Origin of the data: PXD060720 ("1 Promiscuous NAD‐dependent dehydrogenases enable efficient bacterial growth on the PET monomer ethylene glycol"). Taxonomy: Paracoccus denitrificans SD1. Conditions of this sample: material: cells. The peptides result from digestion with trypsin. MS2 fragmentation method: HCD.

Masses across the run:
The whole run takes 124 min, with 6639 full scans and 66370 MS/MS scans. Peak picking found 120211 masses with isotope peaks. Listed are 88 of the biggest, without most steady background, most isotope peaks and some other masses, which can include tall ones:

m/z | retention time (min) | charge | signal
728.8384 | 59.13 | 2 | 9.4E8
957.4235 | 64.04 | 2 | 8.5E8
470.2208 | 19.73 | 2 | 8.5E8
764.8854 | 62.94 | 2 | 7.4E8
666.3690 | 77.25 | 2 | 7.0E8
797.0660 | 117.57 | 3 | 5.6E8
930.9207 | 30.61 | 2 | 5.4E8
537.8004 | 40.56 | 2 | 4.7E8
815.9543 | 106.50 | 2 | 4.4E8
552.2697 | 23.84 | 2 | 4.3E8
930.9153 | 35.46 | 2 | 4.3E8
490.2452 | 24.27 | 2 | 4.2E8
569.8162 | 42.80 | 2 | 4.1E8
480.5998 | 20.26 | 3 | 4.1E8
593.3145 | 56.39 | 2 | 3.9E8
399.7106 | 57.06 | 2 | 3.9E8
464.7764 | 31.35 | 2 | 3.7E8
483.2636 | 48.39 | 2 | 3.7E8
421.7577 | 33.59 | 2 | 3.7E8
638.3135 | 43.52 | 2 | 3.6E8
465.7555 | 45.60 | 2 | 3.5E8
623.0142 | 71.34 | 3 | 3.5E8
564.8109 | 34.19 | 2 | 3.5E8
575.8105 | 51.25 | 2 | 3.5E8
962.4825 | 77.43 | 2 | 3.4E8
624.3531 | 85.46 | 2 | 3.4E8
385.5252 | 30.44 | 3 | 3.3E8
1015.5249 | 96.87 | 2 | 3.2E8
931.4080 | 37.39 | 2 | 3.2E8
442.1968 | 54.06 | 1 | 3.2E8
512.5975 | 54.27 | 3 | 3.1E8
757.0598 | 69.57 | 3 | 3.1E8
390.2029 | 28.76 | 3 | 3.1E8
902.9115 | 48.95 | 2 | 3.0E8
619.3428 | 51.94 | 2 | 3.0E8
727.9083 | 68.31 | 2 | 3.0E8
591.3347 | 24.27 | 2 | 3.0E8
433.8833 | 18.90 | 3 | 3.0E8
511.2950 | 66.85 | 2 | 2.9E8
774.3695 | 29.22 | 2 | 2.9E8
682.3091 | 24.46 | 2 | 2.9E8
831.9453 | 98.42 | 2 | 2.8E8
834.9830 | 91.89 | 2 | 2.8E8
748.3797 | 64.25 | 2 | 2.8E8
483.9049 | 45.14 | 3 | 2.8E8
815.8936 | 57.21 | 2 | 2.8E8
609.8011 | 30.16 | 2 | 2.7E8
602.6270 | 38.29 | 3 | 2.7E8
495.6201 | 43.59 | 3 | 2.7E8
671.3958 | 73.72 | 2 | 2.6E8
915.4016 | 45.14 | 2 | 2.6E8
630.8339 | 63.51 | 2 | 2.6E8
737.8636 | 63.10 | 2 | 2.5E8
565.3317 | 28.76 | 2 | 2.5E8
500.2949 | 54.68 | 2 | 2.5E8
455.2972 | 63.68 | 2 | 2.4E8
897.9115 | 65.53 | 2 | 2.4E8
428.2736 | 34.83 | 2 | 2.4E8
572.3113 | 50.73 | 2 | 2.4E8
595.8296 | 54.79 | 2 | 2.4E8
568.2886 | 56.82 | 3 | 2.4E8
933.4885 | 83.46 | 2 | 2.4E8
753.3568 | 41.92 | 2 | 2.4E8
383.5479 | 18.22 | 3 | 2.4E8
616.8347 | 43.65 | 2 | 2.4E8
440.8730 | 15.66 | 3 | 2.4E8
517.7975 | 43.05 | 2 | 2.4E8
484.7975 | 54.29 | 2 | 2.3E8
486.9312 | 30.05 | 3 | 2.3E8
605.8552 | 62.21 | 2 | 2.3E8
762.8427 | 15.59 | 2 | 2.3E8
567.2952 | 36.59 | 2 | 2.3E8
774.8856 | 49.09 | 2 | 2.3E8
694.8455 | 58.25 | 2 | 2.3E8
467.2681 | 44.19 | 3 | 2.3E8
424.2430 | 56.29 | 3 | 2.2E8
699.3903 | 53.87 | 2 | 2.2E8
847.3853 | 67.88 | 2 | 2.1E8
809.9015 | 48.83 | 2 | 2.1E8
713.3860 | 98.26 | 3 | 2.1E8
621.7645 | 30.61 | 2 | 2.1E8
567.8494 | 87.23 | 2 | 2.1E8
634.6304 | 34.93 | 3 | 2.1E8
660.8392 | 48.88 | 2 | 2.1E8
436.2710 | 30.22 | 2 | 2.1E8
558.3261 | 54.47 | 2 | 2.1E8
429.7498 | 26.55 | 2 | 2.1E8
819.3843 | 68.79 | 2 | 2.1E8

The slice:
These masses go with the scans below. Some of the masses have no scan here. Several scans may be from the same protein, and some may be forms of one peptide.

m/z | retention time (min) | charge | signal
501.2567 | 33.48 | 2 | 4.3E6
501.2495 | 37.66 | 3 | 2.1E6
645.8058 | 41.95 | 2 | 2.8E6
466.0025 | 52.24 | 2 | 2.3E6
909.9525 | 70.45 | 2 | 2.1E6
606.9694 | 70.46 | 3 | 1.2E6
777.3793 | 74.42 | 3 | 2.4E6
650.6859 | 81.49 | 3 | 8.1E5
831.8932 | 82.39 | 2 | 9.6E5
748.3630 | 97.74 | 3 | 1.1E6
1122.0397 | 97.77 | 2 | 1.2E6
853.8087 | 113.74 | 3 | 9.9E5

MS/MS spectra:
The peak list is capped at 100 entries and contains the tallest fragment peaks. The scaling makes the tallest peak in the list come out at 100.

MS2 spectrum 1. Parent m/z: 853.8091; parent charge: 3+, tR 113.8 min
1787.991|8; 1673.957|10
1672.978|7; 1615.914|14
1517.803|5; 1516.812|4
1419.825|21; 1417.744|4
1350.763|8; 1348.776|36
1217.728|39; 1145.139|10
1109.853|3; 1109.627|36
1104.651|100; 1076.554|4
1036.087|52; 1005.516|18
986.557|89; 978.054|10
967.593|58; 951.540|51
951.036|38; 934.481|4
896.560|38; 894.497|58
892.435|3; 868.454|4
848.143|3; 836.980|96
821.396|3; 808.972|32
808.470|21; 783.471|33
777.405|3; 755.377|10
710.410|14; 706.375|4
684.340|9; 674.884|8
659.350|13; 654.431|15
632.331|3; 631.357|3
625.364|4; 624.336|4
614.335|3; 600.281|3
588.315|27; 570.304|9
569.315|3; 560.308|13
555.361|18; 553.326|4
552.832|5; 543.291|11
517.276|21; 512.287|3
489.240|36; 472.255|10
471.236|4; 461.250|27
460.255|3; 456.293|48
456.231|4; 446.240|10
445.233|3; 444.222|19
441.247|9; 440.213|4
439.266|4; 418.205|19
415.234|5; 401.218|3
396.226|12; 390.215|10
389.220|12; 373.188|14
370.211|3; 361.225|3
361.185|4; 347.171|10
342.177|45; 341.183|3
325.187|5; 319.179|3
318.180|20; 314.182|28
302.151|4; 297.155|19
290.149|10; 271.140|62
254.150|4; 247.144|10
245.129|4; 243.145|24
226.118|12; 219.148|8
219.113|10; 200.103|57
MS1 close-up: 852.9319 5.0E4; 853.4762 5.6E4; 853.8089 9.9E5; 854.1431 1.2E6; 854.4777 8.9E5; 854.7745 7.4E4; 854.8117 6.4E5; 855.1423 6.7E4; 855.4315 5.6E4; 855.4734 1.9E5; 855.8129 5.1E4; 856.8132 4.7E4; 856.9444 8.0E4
Sequence: AAGAAFVALDGPVAMIHAIEVVPALR
ID confidence: 0.99
Not ruled out: nothing close
Interpreted peaks: 456.293: y_4 | 555.361: y_5 | 654.431: y_6 | 783.471: y_7 | 896.560: y_8 | 967.593: y_9 | 1104.651: y_10 | 552.832: y_10(2+) | 1217.728: y_11 | 1348.776: y_12 | 674.884: y_12(2+) | 1419.825: y_13 | 710.410: y_13(2+) | 1615.914: y_15 | 808.470: y_15(2+) | 1672.978: y_16 | 836.980: y_16(2+) | 1787.991: y_17 | 894.497: y_17(2+) | 951.036: y_18(2+) | 986.557: y_19(2+) | 1036.087: y_20(2+) | 1109.627: y_21(2+) | 1145.139: y_22(2+) | 200.103: b_3 | 271.140: b_4 | 342.177: b_5 | 489.240: b_6 | 588.315: b_7 | 659.350: b_8 | 439.266: y_4-NH3 | 978.054: y_19-NH3(2+) | 471.236: b_6-H2O | 570.304: b_7-H2O | 243.145: a_4 | 314.182: a_5 | 461.250: a_6 | 631.357: a_8 | 848.143: prec-NH3(3+) | 219.113: internal AF | 219.148: internal FV-CO | 245.129: internal MI | 247.144: internal FV | 254.150: internal GPV | 290.149: internal AAF | 302.151: internal VAM | 318.180: internal AFV | 325.187: internal GPVA | 347.171: internal GAAF | 389.220: internal AAFV | 415.234: internal VAMI | 512.287: internal PVAMI | 808.972: y_15(2+) iso1 | 951.540: y_18(2+) iso1

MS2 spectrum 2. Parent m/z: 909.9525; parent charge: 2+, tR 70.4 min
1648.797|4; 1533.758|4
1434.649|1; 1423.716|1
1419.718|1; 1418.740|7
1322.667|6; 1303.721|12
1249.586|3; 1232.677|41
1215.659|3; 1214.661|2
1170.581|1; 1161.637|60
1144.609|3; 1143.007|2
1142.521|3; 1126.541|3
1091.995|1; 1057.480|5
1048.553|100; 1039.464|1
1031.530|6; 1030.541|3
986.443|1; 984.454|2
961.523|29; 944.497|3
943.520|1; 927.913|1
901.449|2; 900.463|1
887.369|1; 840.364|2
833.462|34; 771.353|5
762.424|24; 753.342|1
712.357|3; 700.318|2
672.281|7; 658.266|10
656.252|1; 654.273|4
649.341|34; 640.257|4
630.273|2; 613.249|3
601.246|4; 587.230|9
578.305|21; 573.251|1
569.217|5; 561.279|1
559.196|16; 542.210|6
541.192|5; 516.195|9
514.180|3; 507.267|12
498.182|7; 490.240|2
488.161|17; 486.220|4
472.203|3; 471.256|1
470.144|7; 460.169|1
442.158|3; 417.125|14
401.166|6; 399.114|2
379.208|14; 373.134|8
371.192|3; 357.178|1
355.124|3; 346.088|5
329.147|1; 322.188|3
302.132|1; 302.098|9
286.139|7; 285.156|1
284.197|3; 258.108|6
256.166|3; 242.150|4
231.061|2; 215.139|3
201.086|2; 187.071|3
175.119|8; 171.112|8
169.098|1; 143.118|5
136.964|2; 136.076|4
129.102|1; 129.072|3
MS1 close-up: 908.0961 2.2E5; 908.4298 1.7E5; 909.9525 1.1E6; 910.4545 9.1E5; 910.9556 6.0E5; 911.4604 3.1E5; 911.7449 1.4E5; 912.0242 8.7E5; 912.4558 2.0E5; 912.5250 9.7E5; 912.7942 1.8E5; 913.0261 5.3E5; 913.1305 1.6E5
Sequence: VADDDAALSQALAAQGFR
ID confidence: 0.99
Not ruled out: nothing close
Interpreted peaks: 175.119: y_1 | 322.188: y_2 | 379.208: y_3 | 507.267: y_4 | 578.305: y_5 | 649.341: y_6 | 762.424: y_7 | 833.462: y_8 | 961.523: y_9 | 1048.553: y_10 | 1161.637: y_11 | 1232.677: y_12 | 1303.721: y_13 | 1418.740: y_14 | 1533.758: y_15 | 1648.797: y_16 | 171.112: b_2 | 286.139: b_3 | 401.166: b_4 | 516.195: b_5 | 587.230: b_6 | 658.266: b_7 | 771.353: b_8 | 986.443: b_10 | 1057.480: b_11 | 490.240: y_4-NH3 | 561.279: y_5-NH3 | 944.497: y_9-NH3 | 1030.541: y_10-H2O | 1031.530: y_10-NH3 | 1144.609: y_11-NH3 | 1214.661: y_12-H2O | 1215.659: y_12-NH3 | 498.182: b_5-H2O | 569.217: b_6-H2O | 640.257: b_7-H2O | 753.342: b_8-H2O | 840.364: b_9-H2O | 1039.464: b_11-H2O | 143.118: a_2 | 630.273: a_7 | 901.449: prec-NH3(2+) | 187.071: internal AD | 231.061: internal DD | 256.166: internal AAL | 258.108: internal DAA | 302.098: internal ADD | 346.088: internal DDD | 371.192: internal DAAL | 373.134: internal DDAA | 417.125: internal ADDD

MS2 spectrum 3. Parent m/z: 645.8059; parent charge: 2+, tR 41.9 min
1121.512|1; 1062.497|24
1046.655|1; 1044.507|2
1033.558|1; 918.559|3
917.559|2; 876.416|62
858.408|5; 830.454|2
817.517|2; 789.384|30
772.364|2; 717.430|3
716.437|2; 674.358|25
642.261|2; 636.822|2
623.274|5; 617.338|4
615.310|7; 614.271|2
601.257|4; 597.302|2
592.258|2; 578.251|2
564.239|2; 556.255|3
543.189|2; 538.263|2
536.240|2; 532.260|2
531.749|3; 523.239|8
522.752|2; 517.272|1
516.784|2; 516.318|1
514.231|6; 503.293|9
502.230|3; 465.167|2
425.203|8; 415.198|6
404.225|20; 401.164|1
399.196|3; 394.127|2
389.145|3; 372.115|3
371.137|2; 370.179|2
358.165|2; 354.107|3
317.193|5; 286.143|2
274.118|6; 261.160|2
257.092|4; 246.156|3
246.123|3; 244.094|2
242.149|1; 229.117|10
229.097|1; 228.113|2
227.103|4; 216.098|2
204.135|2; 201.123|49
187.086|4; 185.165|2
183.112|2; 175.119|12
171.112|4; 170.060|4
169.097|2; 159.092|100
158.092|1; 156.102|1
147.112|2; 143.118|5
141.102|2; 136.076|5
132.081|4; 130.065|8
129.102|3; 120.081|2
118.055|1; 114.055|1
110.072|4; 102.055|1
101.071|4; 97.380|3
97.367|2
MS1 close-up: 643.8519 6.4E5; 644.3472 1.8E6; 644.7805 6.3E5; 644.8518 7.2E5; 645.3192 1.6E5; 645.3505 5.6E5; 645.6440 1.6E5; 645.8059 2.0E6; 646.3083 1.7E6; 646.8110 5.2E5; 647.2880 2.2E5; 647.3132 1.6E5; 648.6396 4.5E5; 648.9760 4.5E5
Sequence: DIWSDGNVSAAR
ID confidence: 0.99
Not ruled out: nothing close
Interpreted peaks: 175.119: y_1 | 246.156: y_2 | 317.193: y_3 | 404.225: y_4 | 503.293: y_5 | 617.338: y_6 | 674.358: y_7 | 789.384: y_8 | 876.416: y_9 | 1062.497: y_10 | 531.749: y_10(2+) | 229.117: b_2 | 415.198: b_3 | 502.230: b_4 | 158.092: y_1-NH3 | 772.364: y_8-NH3 | 858.408: y_9-H2O | 523.239: y_10-NH3(2+) | 201.123: a_2 | 246.123: internal WS-CO | 274.118: internal WS | 371.137: internal WSD-H2O | 389.145: internal WSD | 159.092: imm(W)

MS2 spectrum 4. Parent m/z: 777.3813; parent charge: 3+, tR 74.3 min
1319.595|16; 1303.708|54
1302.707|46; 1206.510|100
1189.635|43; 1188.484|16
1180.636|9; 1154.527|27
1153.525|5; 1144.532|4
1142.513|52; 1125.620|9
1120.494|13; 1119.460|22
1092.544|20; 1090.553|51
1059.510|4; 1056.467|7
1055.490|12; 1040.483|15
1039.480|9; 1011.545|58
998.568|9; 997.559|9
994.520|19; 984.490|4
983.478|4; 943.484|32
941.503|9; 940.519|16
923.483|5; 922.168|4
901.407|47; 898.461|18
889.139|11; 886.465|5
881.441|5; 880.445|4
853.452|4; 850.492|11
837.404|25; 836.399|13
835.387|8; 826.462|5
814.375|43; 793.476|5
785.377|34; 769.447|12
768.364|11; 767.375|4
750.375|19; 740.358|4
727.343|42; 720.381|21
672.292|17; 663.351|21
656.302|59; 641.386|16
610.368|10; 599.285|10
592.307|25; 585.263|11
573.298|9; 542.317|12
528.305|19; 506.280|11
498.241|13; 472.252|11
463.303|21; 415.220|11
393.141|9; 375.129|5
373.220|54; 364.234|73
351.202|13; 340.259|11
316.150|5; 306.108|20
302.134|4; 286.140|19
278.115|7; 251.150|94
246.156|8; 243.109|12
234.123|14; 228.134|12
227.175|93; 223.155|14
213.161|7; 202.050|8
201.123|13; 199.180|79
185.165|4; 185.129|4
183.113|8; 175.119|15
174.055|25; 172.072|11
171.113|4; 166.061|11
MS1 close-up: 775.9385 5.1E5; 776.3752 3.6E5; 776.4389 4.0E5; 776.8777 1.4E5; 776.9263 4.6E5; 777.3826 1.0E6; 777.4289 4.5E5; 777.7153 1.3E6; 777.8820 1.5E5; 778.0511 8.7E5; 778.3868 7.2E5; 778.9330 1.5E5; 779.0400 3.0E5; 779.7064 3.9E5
Sequence: none found
Several fragments fit a peptide of similar m/z: GDIINGFDFTPEAR [z=2] - 175.119: y_1 | 246.156: y_2 | 286.140: b_3 | 472.252: y_4 | 573.298: y_5 | 1039.480: y_9 | 1153.525: y_10

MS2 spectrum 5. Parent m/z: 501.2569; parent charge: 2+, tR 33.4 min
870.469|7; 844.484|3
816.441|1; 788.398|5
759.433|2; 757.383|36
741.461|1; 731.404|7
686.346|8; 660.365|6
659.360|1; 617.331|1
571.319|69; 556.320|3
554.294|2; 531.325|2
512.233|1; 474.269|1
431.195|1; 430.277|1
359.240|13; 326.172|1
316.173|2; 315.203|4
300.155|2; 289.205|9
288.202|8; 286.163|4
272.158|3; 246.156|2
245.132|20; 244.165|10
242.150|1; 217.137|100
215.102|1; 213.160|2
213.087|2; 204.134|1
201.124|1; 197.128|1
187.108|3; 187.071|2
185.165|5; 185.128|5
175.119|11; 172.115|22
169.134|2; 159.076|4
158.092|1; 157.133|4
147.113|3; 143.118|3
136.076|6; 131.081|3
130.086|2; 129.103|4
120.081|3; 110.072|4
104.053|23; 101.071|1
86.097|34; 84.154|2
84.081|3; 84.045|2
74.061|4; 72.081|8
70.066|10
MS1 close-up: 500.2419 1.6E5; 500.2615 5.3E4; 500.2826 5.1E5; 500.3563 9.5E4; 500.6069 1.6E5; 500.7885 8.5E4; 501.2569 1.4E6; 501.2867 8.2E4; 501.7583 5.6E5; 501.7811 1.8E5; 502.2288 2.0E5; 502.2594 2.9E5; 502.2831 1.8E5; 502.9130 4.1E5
Sequence: MIADPDIAR
ID confidence: 0.99
Not ruled out: nothing close
Interpreted peaks: 175.119: y_1 | 246.156: y_2 | 359.240: y_3 | 474.269: y_4 | 571.319: y_5 | 286.163: y_5(2+) | 686.346: y_6 | 757.383: y_7 | 870.469: y_8 | 245.132: b_2 | 431.195: b_4 | 158.092: y_1-NH3 | 554.294: y_5-NH3 | 217.137: a_2 | 157.133: internal IA-CO | 159.076: internal AD-CO | 185.128: internal IA | 187.071: internal AD | 213.087: internal DP | 300.155: internal IAD | 326.172: internal PDI | 70.066: imm(P) | 86.097: imm(L/I) | 104.053: imm(M)

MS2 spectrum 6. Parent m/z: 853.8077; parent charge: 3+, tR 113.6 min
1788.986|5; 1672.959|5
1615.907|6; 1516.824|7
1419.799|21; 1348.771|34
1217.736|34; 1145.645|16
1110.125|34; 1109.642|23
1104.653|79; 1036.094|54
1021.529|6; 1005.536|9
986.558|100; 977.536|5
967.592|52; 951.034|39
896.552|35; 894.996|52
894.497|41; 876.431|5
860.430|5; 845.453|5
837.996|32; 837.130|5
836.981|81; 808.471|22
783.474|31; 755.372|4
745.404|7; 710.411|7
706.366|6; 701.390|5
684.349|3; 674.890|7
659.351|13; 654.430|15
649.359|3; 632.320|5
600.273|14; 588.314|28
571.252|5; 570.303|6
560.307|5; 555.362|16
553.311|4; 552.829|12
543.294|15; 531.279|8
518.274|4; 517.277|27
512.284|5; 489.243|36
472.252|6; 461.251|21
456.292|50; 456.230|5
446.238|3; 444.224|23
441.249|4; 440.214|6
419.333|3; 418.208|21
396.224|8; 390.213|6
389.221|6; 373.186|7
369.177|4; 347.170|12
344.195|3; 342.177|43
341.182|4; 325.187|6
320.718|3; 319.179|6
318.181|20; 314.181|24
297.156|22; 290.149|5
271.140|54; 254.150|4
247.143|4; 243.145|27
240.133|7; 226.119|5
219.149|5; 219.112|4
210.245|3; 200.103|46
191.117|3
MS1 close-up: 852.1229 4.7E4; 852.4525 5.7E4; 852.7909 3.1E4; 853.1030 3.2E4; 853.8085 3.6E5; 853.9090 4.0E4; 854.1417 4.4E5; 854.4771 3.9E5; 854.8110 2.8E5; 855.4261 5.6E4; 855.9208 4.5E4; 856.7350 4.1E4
Same precursor as scan 1 and at about the same time. Recurring here: that scan's y_13(2+), y_15(2+), y_16, y_16(2+), y_17(2+), y_18(2+), y_19(2+) and y_20(2+).
Sequence: AAGAAFVALDGPVAMIHAIEVVPALR
ID confidence: 0.99
Not ruled out: nothing close
Interpreted peaks: 456.292: y_4 | 555.362: y_5 | 654.430: y_6 | 783.474: y_7 | 896.552: y_8 | 967.592: y_9 | 1104.653: y_10 | 552.829: y_10(2+) | 1217.736: y_11 | 1348.771: y_12 | 674.890: y_12(2+) | 1419.799: y_13 | 710.411: y_13(2+) | 808.471: y_15(2+) | 1672.959: y_16 | 836.981: y_16(2+) | 894.497: y_17(2+) | 951.034: y_18(2+) | 986.558: y_19(2+) | 1036.094: y_20(2+) | 200.103: b_3 | 271.140: b_4 | 342.177: b_5 | 489.243: b_6 | 588.314: b_7 | 659.351: b_8 | 570.303: b_7-H2O | 243.145: a_4 | 314.181: a_5 | 461.251: a_6 | 191.117: internal AF-CO | 219.112: internal AF | 219.149: internal FV-CO | 247.143: internal FV | 254.150: internal GPV | 290.149: internal AAF | 318.181: internal AFV | 325.187: internal GPVA | 347.170: internal GAAF | 369.177: internal DGPV | 389.221: internal AAFV | 894.996: y_17(2+) iso1

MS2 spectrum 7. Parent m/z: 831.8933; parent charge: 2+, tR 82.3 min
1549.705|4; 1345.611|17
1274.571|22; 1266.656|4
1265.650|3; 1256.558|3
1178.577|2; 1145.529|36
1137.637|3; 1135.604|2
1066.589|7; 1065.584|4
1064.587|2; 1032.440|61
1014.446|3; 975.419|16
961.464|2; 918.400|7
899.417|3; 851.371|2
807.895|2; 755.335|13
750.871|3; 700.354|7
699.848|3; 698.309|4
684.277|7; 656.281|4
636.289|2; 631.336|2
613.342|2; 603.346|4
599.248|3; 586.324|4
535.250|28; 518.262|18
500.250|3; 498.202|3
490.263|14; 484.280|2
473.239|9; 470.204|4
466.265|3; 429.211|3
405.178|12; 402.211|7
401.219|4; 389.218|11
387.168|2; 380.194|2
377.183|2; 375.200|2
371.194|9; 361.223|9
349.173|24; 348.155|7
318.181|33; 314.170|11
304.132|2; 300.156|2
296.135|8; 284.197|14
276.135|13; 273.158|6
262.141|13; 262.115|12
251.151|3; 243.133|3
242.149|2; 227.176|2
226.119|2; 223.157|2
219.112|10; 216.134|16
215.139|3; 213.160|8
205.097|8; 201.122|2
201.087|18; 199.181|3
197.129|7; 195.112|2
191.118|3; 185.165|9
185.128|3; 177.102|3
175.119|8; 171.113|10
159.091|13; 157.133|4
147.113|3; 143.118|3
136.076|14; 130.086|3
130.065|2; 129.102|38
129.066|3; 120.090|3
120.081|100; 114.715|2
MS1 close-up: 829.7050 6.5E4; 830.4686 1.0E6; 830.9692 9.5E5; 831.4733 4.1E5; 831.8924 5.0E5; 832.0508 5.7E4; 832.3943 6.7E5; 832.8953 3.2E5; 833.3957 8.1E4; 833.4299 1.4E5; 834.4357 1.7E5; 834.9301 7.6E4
Sequence: LGFAELGGYGYWSKD
ID confidence: 0.99
Not ruled out: nothing close
Interpreted peaks: 262.141: y_2 | 349.173: y_3 | 535.250: y_4 | 698.309: y_5 | 755.335: y_6 | 918.400: y_7 | 975.419: y_8 | 1032.440: y_9 | 1145.529: y_10 | 1274.571: y_11 | 1345.611: y_12 | 1549.705: y_14 | 171.113: b_2 | 318.181: b_3 | 389.218: b_4 | 518.262: b_5 | 631.336: b_6 | 1014.446: y_9-H2O | 1256.558: y_11-H2O | 500.250: b_5-H2O | 613.342: b_6-H2O | 143.118: a_2 | 361.223: a_4 | 490.263: a_5 | 603.346: a_6 | 177.102: internal GF-CO | 191.118: internal FA-CO | 201.087: internal AE | 205.097: internal GF | 215.139: internal EL-CO | 216.134: internal SK | 219.112: internal FA | 243.133: internal EL | 276.135: internal GFA | 300.156: internal ELG | 314.170: internal AEL | 348.155: internal FAE | 371.194: internal AELG | 402.211: internal WSK | 405.178: internal GFAE | 120.081: imm(F) | 136.076: imm(Y) | 159.091: imm(W)

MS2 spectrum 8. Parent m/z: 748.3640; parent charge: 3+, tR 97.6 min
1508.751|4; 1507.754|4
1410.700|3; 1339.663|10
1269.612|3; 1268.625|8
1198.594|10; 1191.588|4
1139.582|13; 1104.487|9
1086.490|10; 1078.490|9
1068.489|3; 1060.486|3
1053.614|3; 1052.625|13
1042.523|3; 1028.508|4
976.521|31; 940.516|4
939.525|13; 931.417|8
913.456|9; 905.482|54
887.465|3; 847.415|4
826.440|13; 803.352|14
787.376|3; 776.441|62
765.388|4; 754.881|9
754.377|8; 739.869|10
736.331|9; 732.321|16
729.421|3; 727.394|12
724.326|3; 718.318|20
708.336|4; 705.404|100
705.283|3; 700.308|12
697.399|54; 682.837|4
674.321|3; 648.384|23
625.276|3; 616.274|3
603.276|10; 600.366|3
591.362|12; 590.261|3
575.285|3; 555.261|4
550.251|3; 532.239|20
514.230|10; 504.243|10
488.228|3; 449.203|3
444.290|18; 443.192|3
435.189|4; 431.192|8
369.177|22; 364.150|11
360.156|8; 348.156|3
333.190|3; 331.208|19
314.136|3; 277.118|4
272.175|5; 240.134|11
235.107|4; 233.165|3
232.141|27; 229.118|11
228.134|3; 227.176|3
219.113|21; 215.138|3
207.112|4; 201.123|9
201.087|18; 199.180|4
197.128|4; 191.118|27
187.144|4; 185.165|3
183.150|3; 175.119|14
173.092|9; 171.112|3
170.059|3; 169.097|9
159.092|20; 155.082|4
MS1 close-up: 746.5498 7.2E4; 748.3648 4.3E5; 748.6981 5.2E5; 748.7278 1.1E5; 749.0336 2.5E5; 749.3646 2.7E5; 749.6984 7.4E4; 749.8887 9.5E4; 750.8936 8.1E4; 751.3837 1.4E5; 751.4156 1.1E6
Sequence: AFETTWPAAEYAEAGGFLVGR
ID confidence: 0.99
Not ruled out: nothing close
Interpreted peaks: 175.119: y_1 | 232.141: y_2 | 331.208: y_3 | 444.290: y_4 | 591.362: y_5 | 648.384: y_6 | 705.404: y_7 | 776.441: y_8 | 905.482: y_9 | 976.521: y_10 | 1139.582: y_11 | 1268.625: y_12 | 1339.663: y_13 | 1410.700: y_14 | 1507.754: y_15 | 754.377: y_15(2+) | 847.415: y_16(2+) | 219.113: b_2 | 348.156: b_3 | 449.203: b_4 | 550.251: b_5 | 736.331: b_6 | 887.465: y_9-H2O | 431.192: b_4-H2O | 532.239: b_5-H2O | 718.318: b_6-H2O | 1086.490: b_10-H2O | 191.118: a_2 | 708.336: a_6 | 169.097: internal PA | 173.092: internal AE-CO | 201.087: internal AE | 207.112: internal YA-CO | 235.107: internal YA | 240.134: internal PAA | 277.118: internal FE | 364.150: internal AEY | 369.177: internal PAAE | 435.189: internal AAEY | 603.276: internal PAAEYA | 159.092: imm(W) | 754.881: y_15(2+) iso1 | 1508.751: y_15 iso1

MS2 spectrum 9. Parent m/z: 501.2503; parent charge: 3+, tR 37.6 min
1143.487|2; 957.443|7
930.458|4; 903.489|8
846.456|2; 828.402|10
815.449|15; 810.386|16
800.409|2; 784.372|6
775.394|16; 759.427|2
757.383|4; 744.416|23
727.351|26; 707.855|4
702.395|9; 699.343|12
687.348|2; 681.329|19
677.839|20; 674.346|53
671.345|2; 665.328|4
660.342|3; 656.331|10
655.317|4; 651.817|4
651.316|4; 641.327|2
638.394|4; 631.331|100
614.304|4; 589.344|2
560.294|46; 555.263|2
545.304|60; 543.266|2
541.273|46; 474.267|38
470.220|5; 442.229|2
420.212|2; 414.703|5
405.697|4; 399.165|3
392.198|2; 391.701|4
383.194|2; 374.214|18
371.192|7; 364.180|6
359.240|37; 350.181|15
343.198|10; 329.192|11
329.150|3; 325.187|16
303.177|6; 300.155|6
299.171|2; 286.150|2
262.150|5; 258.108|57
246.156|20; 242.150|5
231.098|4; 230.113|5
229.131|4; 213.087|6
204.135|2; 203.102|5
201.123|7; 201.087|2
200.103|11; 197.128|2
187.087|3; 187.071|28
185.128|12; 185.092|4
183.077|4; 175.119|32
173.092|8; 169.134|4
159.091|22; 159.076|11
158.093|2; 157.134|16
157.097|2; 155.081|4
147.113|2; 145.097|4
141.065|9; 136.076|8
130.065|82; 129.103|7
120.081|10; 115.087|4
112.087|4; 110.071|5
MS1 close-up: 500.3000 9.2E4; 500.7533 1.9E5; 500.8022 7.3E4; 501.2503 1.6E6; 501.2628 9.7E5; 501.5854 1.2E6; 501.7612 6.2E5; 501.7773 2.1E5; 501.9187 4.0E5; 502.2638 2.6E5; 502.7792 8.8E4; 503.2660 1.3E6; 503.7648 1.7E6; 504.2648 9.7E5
Sequence: ATRPDWTEADIAR
ID confidence: 0.99
Not ruled out: nothing close
Interpreted peaks: 175.119: y_1 | 246.156: y_2 | 359.240: y_3 | 474.267: y_4 | 545.304: y_5 | 674.346: y_6 | 775.394: y_7 | 665.328: y_11(2+) | 173.092: b_2 | 329.192: b_3 | 541.273: b_5 | 727.351: b_6 | 364.180: b_6(2+) | 828.402: b_7 | 414.703: b_7(2+) | 957.443: b_8 | 158.093: y_1-NH3 | 229.131: y_2-NH3 | 656.331: y_6-H2O | 757.383: y_7-H2O | 155.081: b_2-H2O | 810.386: b_7-H2O | 405.697: b_7-H2O(2+) | 470.220: b_8-H2O(2+) | 655.317: b_12-H2O(2+) | 145.097: a_2 | 800.409: a_7 | 300.155: internal ADI | 399.165: internal PDW | 112.087: imm(R-NH3) | 159.091: imm(W)
Another precursor seems to contribute: ADAIAWAQR [z=2] - 187.071: b_2 | 258.108: b_3 | 303.177: y_2 | 371.192: b_4 | 374.214: y_3 | 442.229: b_5 | 560.294: y_4 | 631.331: y_5 | 699.343: b_7 | 744.416: y_6 | 815.449: y_7

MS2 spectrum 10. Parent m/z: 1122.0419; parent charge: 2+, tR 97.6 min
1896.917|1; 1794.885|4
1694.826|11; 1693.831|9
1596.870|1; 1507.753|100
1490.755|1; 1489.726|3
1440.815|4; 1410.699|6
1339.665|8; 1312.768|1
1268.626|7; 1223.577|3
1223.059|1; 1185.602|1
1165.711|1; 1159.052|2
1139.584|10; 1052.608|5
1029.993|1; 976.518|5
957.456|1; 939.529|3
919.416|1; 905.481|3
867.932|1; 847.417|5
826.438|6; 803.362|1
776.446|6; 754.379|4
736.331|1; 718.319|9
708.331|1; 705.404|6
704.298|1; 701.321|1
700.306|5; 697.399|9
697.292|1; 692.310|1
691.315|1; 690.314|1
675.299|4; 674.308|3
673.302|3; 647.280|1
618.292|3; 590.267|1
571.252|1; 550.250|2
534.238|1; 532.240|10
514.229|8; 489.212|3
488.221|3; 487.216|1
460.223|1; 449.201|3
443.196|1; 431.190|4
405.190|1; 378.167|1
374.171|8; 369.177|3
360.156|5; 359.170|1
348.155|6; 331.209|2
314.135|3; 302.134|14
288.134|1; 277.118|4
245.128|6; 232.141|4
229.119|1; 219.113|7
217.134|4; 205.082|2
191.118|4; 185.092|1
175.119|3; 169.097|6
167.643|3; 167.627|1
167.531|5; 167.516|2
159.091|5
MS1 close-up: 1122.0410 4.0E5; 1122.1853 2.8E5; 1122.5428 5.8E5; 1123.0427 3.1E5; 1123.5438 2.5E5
Same neutral mass as scan 8, at another charge and at about the same time. Recurring here: that scan's y_10, y_11, y_12, y_13, y_14, y_15, y_15(2+) and y_16(2+).
Sequence: AFETTWPAAEYAEAGGFLVGR
ID confidence: 0.99
Not ruled out: nothing close
Interpreted peaks: 175.119: y_1 | 232.141: y_2 | 331.209: y_3 | 705.404: y_7 | 776.446: y_8 | 905.481: y_9 | 976.518: y_10 | 1139.584: y_11 | 1268.626: y_12 | 1339.665: y_13 | 1410.699: y_14 | 1507.753: y_15 | 754.379: y_15(2+) | 1693.831: y_16 | 847.417: y_16(2+) | 1794.885: y_17 | 219.113: b_2 | 348.155: b_3 | 449.201: b_4 | 550.250: b_5 | 736.331: b_6 | 431.190: b_4-H2O | 532.240: b_5-H2O | 718.319: b_6-H2O | 191.118: a_2 | 708.331: a_6 | 169.097: internal PA | 277.118: internal FE | 288.134: internal TW | 360.156: internal FET-H2O | 369.177: internal PAAE | 378.167: internal FET | 159.091: imm(W) | 1694.826: y_16 iso1

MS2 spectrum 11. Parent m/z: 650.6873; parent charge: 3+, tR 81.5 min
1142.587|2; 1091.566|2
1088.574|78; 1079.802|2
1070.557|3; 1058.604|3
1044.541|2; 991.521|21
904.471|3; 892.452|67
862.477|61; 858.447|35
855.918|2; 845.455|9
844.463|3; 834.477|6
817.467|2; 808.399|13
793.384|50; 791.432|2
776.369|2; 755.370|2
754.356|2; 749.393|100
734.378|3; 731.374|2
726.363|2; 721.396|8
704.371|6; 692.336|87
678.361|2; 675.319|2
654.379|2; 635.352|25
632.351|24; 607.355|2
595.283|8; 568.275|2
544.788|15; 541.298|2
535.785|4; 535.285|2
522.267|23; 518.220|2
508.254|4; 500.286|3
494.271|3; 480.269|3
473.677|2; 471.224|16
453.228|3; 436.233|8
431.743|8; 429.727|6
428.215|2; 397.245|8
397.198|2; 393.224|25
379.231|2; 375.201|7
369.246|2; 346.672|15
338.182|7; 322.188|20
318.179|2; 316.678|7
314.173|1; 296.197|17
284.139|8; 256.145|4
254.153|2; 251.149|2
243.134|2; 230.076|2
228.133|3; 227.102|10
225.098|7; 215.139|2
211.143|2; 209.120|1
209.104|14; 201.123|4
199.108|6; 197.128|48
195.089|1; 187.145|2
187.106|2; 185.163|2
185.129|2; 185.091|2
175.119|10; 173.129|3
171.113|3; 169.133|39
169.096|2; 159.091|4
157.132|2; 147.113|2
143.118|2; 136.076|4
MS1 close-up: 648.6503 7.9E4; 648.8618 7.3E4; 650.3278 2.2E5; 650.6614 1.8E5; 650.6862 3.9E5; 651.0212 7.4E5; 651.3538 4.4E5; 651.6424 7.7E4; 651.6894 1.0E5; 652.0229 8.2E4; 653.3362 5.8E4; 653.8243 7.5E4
Sequence: AHLAELNIPVVTPSDAFR
ID confidence: 0.99
Not ruled out: nothing close
Interpreted peaks: 175.119: y_1 | 508.254: y_4 | 595.283: y_5 | 692.336: y_6 | 346.672: y_6(2+) | 793.384: y_7 | 397.198: y_7(2+) | 892.452: y_8 | 991.521: y_9 | 1088.574: y_10 | 544.788: y_10(2+) | 209.104: b_2 | 322.188: b_3 | 393.224: b_4 | 522.267: b_5 | 635.352: b_6 | 318.179: b_6(2+) | 749.393: b_7 | 375.201: b_7(2+) | 862.477: b_8 | 431.743: b_8(2+) | 480.269: b_9(2+) | 1058.604: b_10 | 1070.557: y_10-H2O | 535.785: y_10-H2O(2+) | 844.463: b_8-H2O | 845.455: b_8-NH3 | 494.271: a_5 | 607.355: a_6 | 721.396: a_7 | 157.132: internal LA-CO | 169.133: internal PV-CO | 171.113: internal TP-CO | 173.129: internal VT-CO | 185.091: internal PS | 185.129: internal LA | 197.128: internal PV | 199.108: internal TP | 201.123: internal VT | 211.143: internal IP | 215.139: internal EL-CO | 228.133: internal LN | 243.134: internal EL | 251.149: internal HL | 296.197: internal PVV | 314.173: internal LAE | 397.245: internal PVVT | 428.215: internal AELN

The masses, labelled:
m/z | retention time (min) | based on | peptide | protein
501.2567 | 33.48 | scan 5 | MIADPDIAR | GCN5-related N-acetyltransferase (A1B3H9)
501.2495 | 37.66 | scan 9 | ATRPDWTEADIAR | GCN5-related N-acetyltransferase (A1B3H9)
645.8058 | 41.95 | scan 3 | DIWSDGNVSAAR | GCN5-related N-acetyltransferase (A1B3H9)
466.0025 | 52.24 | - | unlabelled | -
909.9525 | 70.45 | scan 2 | VADDDAALSQALAAQGFR | GCN5-related N-acetyltransferase (A1B3H9)
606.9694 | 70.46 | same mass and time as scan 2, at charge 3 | VADDDAALSQALAAQGFR | GCN5-related N-acetyltransferase (A1B3H9)
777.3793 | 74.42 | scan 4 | unlabelled | -
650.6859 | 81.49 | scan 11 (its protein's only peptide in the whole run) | AHLAELNIPVVTPSDAFR | TRAP dicarboxylate transporter, DctP subunit (A1B7Q6) (rests on one peptide)
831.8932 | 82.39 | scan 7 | LGFAELGGYGYWSKD | GCN5-related N-acetyltransferase (A1B3H9)
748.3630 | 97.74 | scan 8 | AFETTWPAAEYAEAGGFLVGR | GCN5-related N-acetyltransferase (A1B3H9)
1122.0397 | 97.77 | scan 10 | AFETTWPAAEYAEAGGFLVGR | GCN5-related N-acetyltransferase (A1B3H9)
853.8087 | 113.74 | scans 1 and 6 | AAGAAFVALDGPVAMIHAIEVVPALR | GCN5-related N-acetyltransferase (A1B3H9)

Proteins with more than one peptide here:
- Scans 1, 2, 3, 5, 6, 7, 8, 9 and 10: 7 peptides of GCN5-related N-acetyltransferase (Pden_1981, A1B3H9). These scans cover residues 1-30, 43-55, 71-88, 125-136, 158-183 and 225-239 of its 239 residues.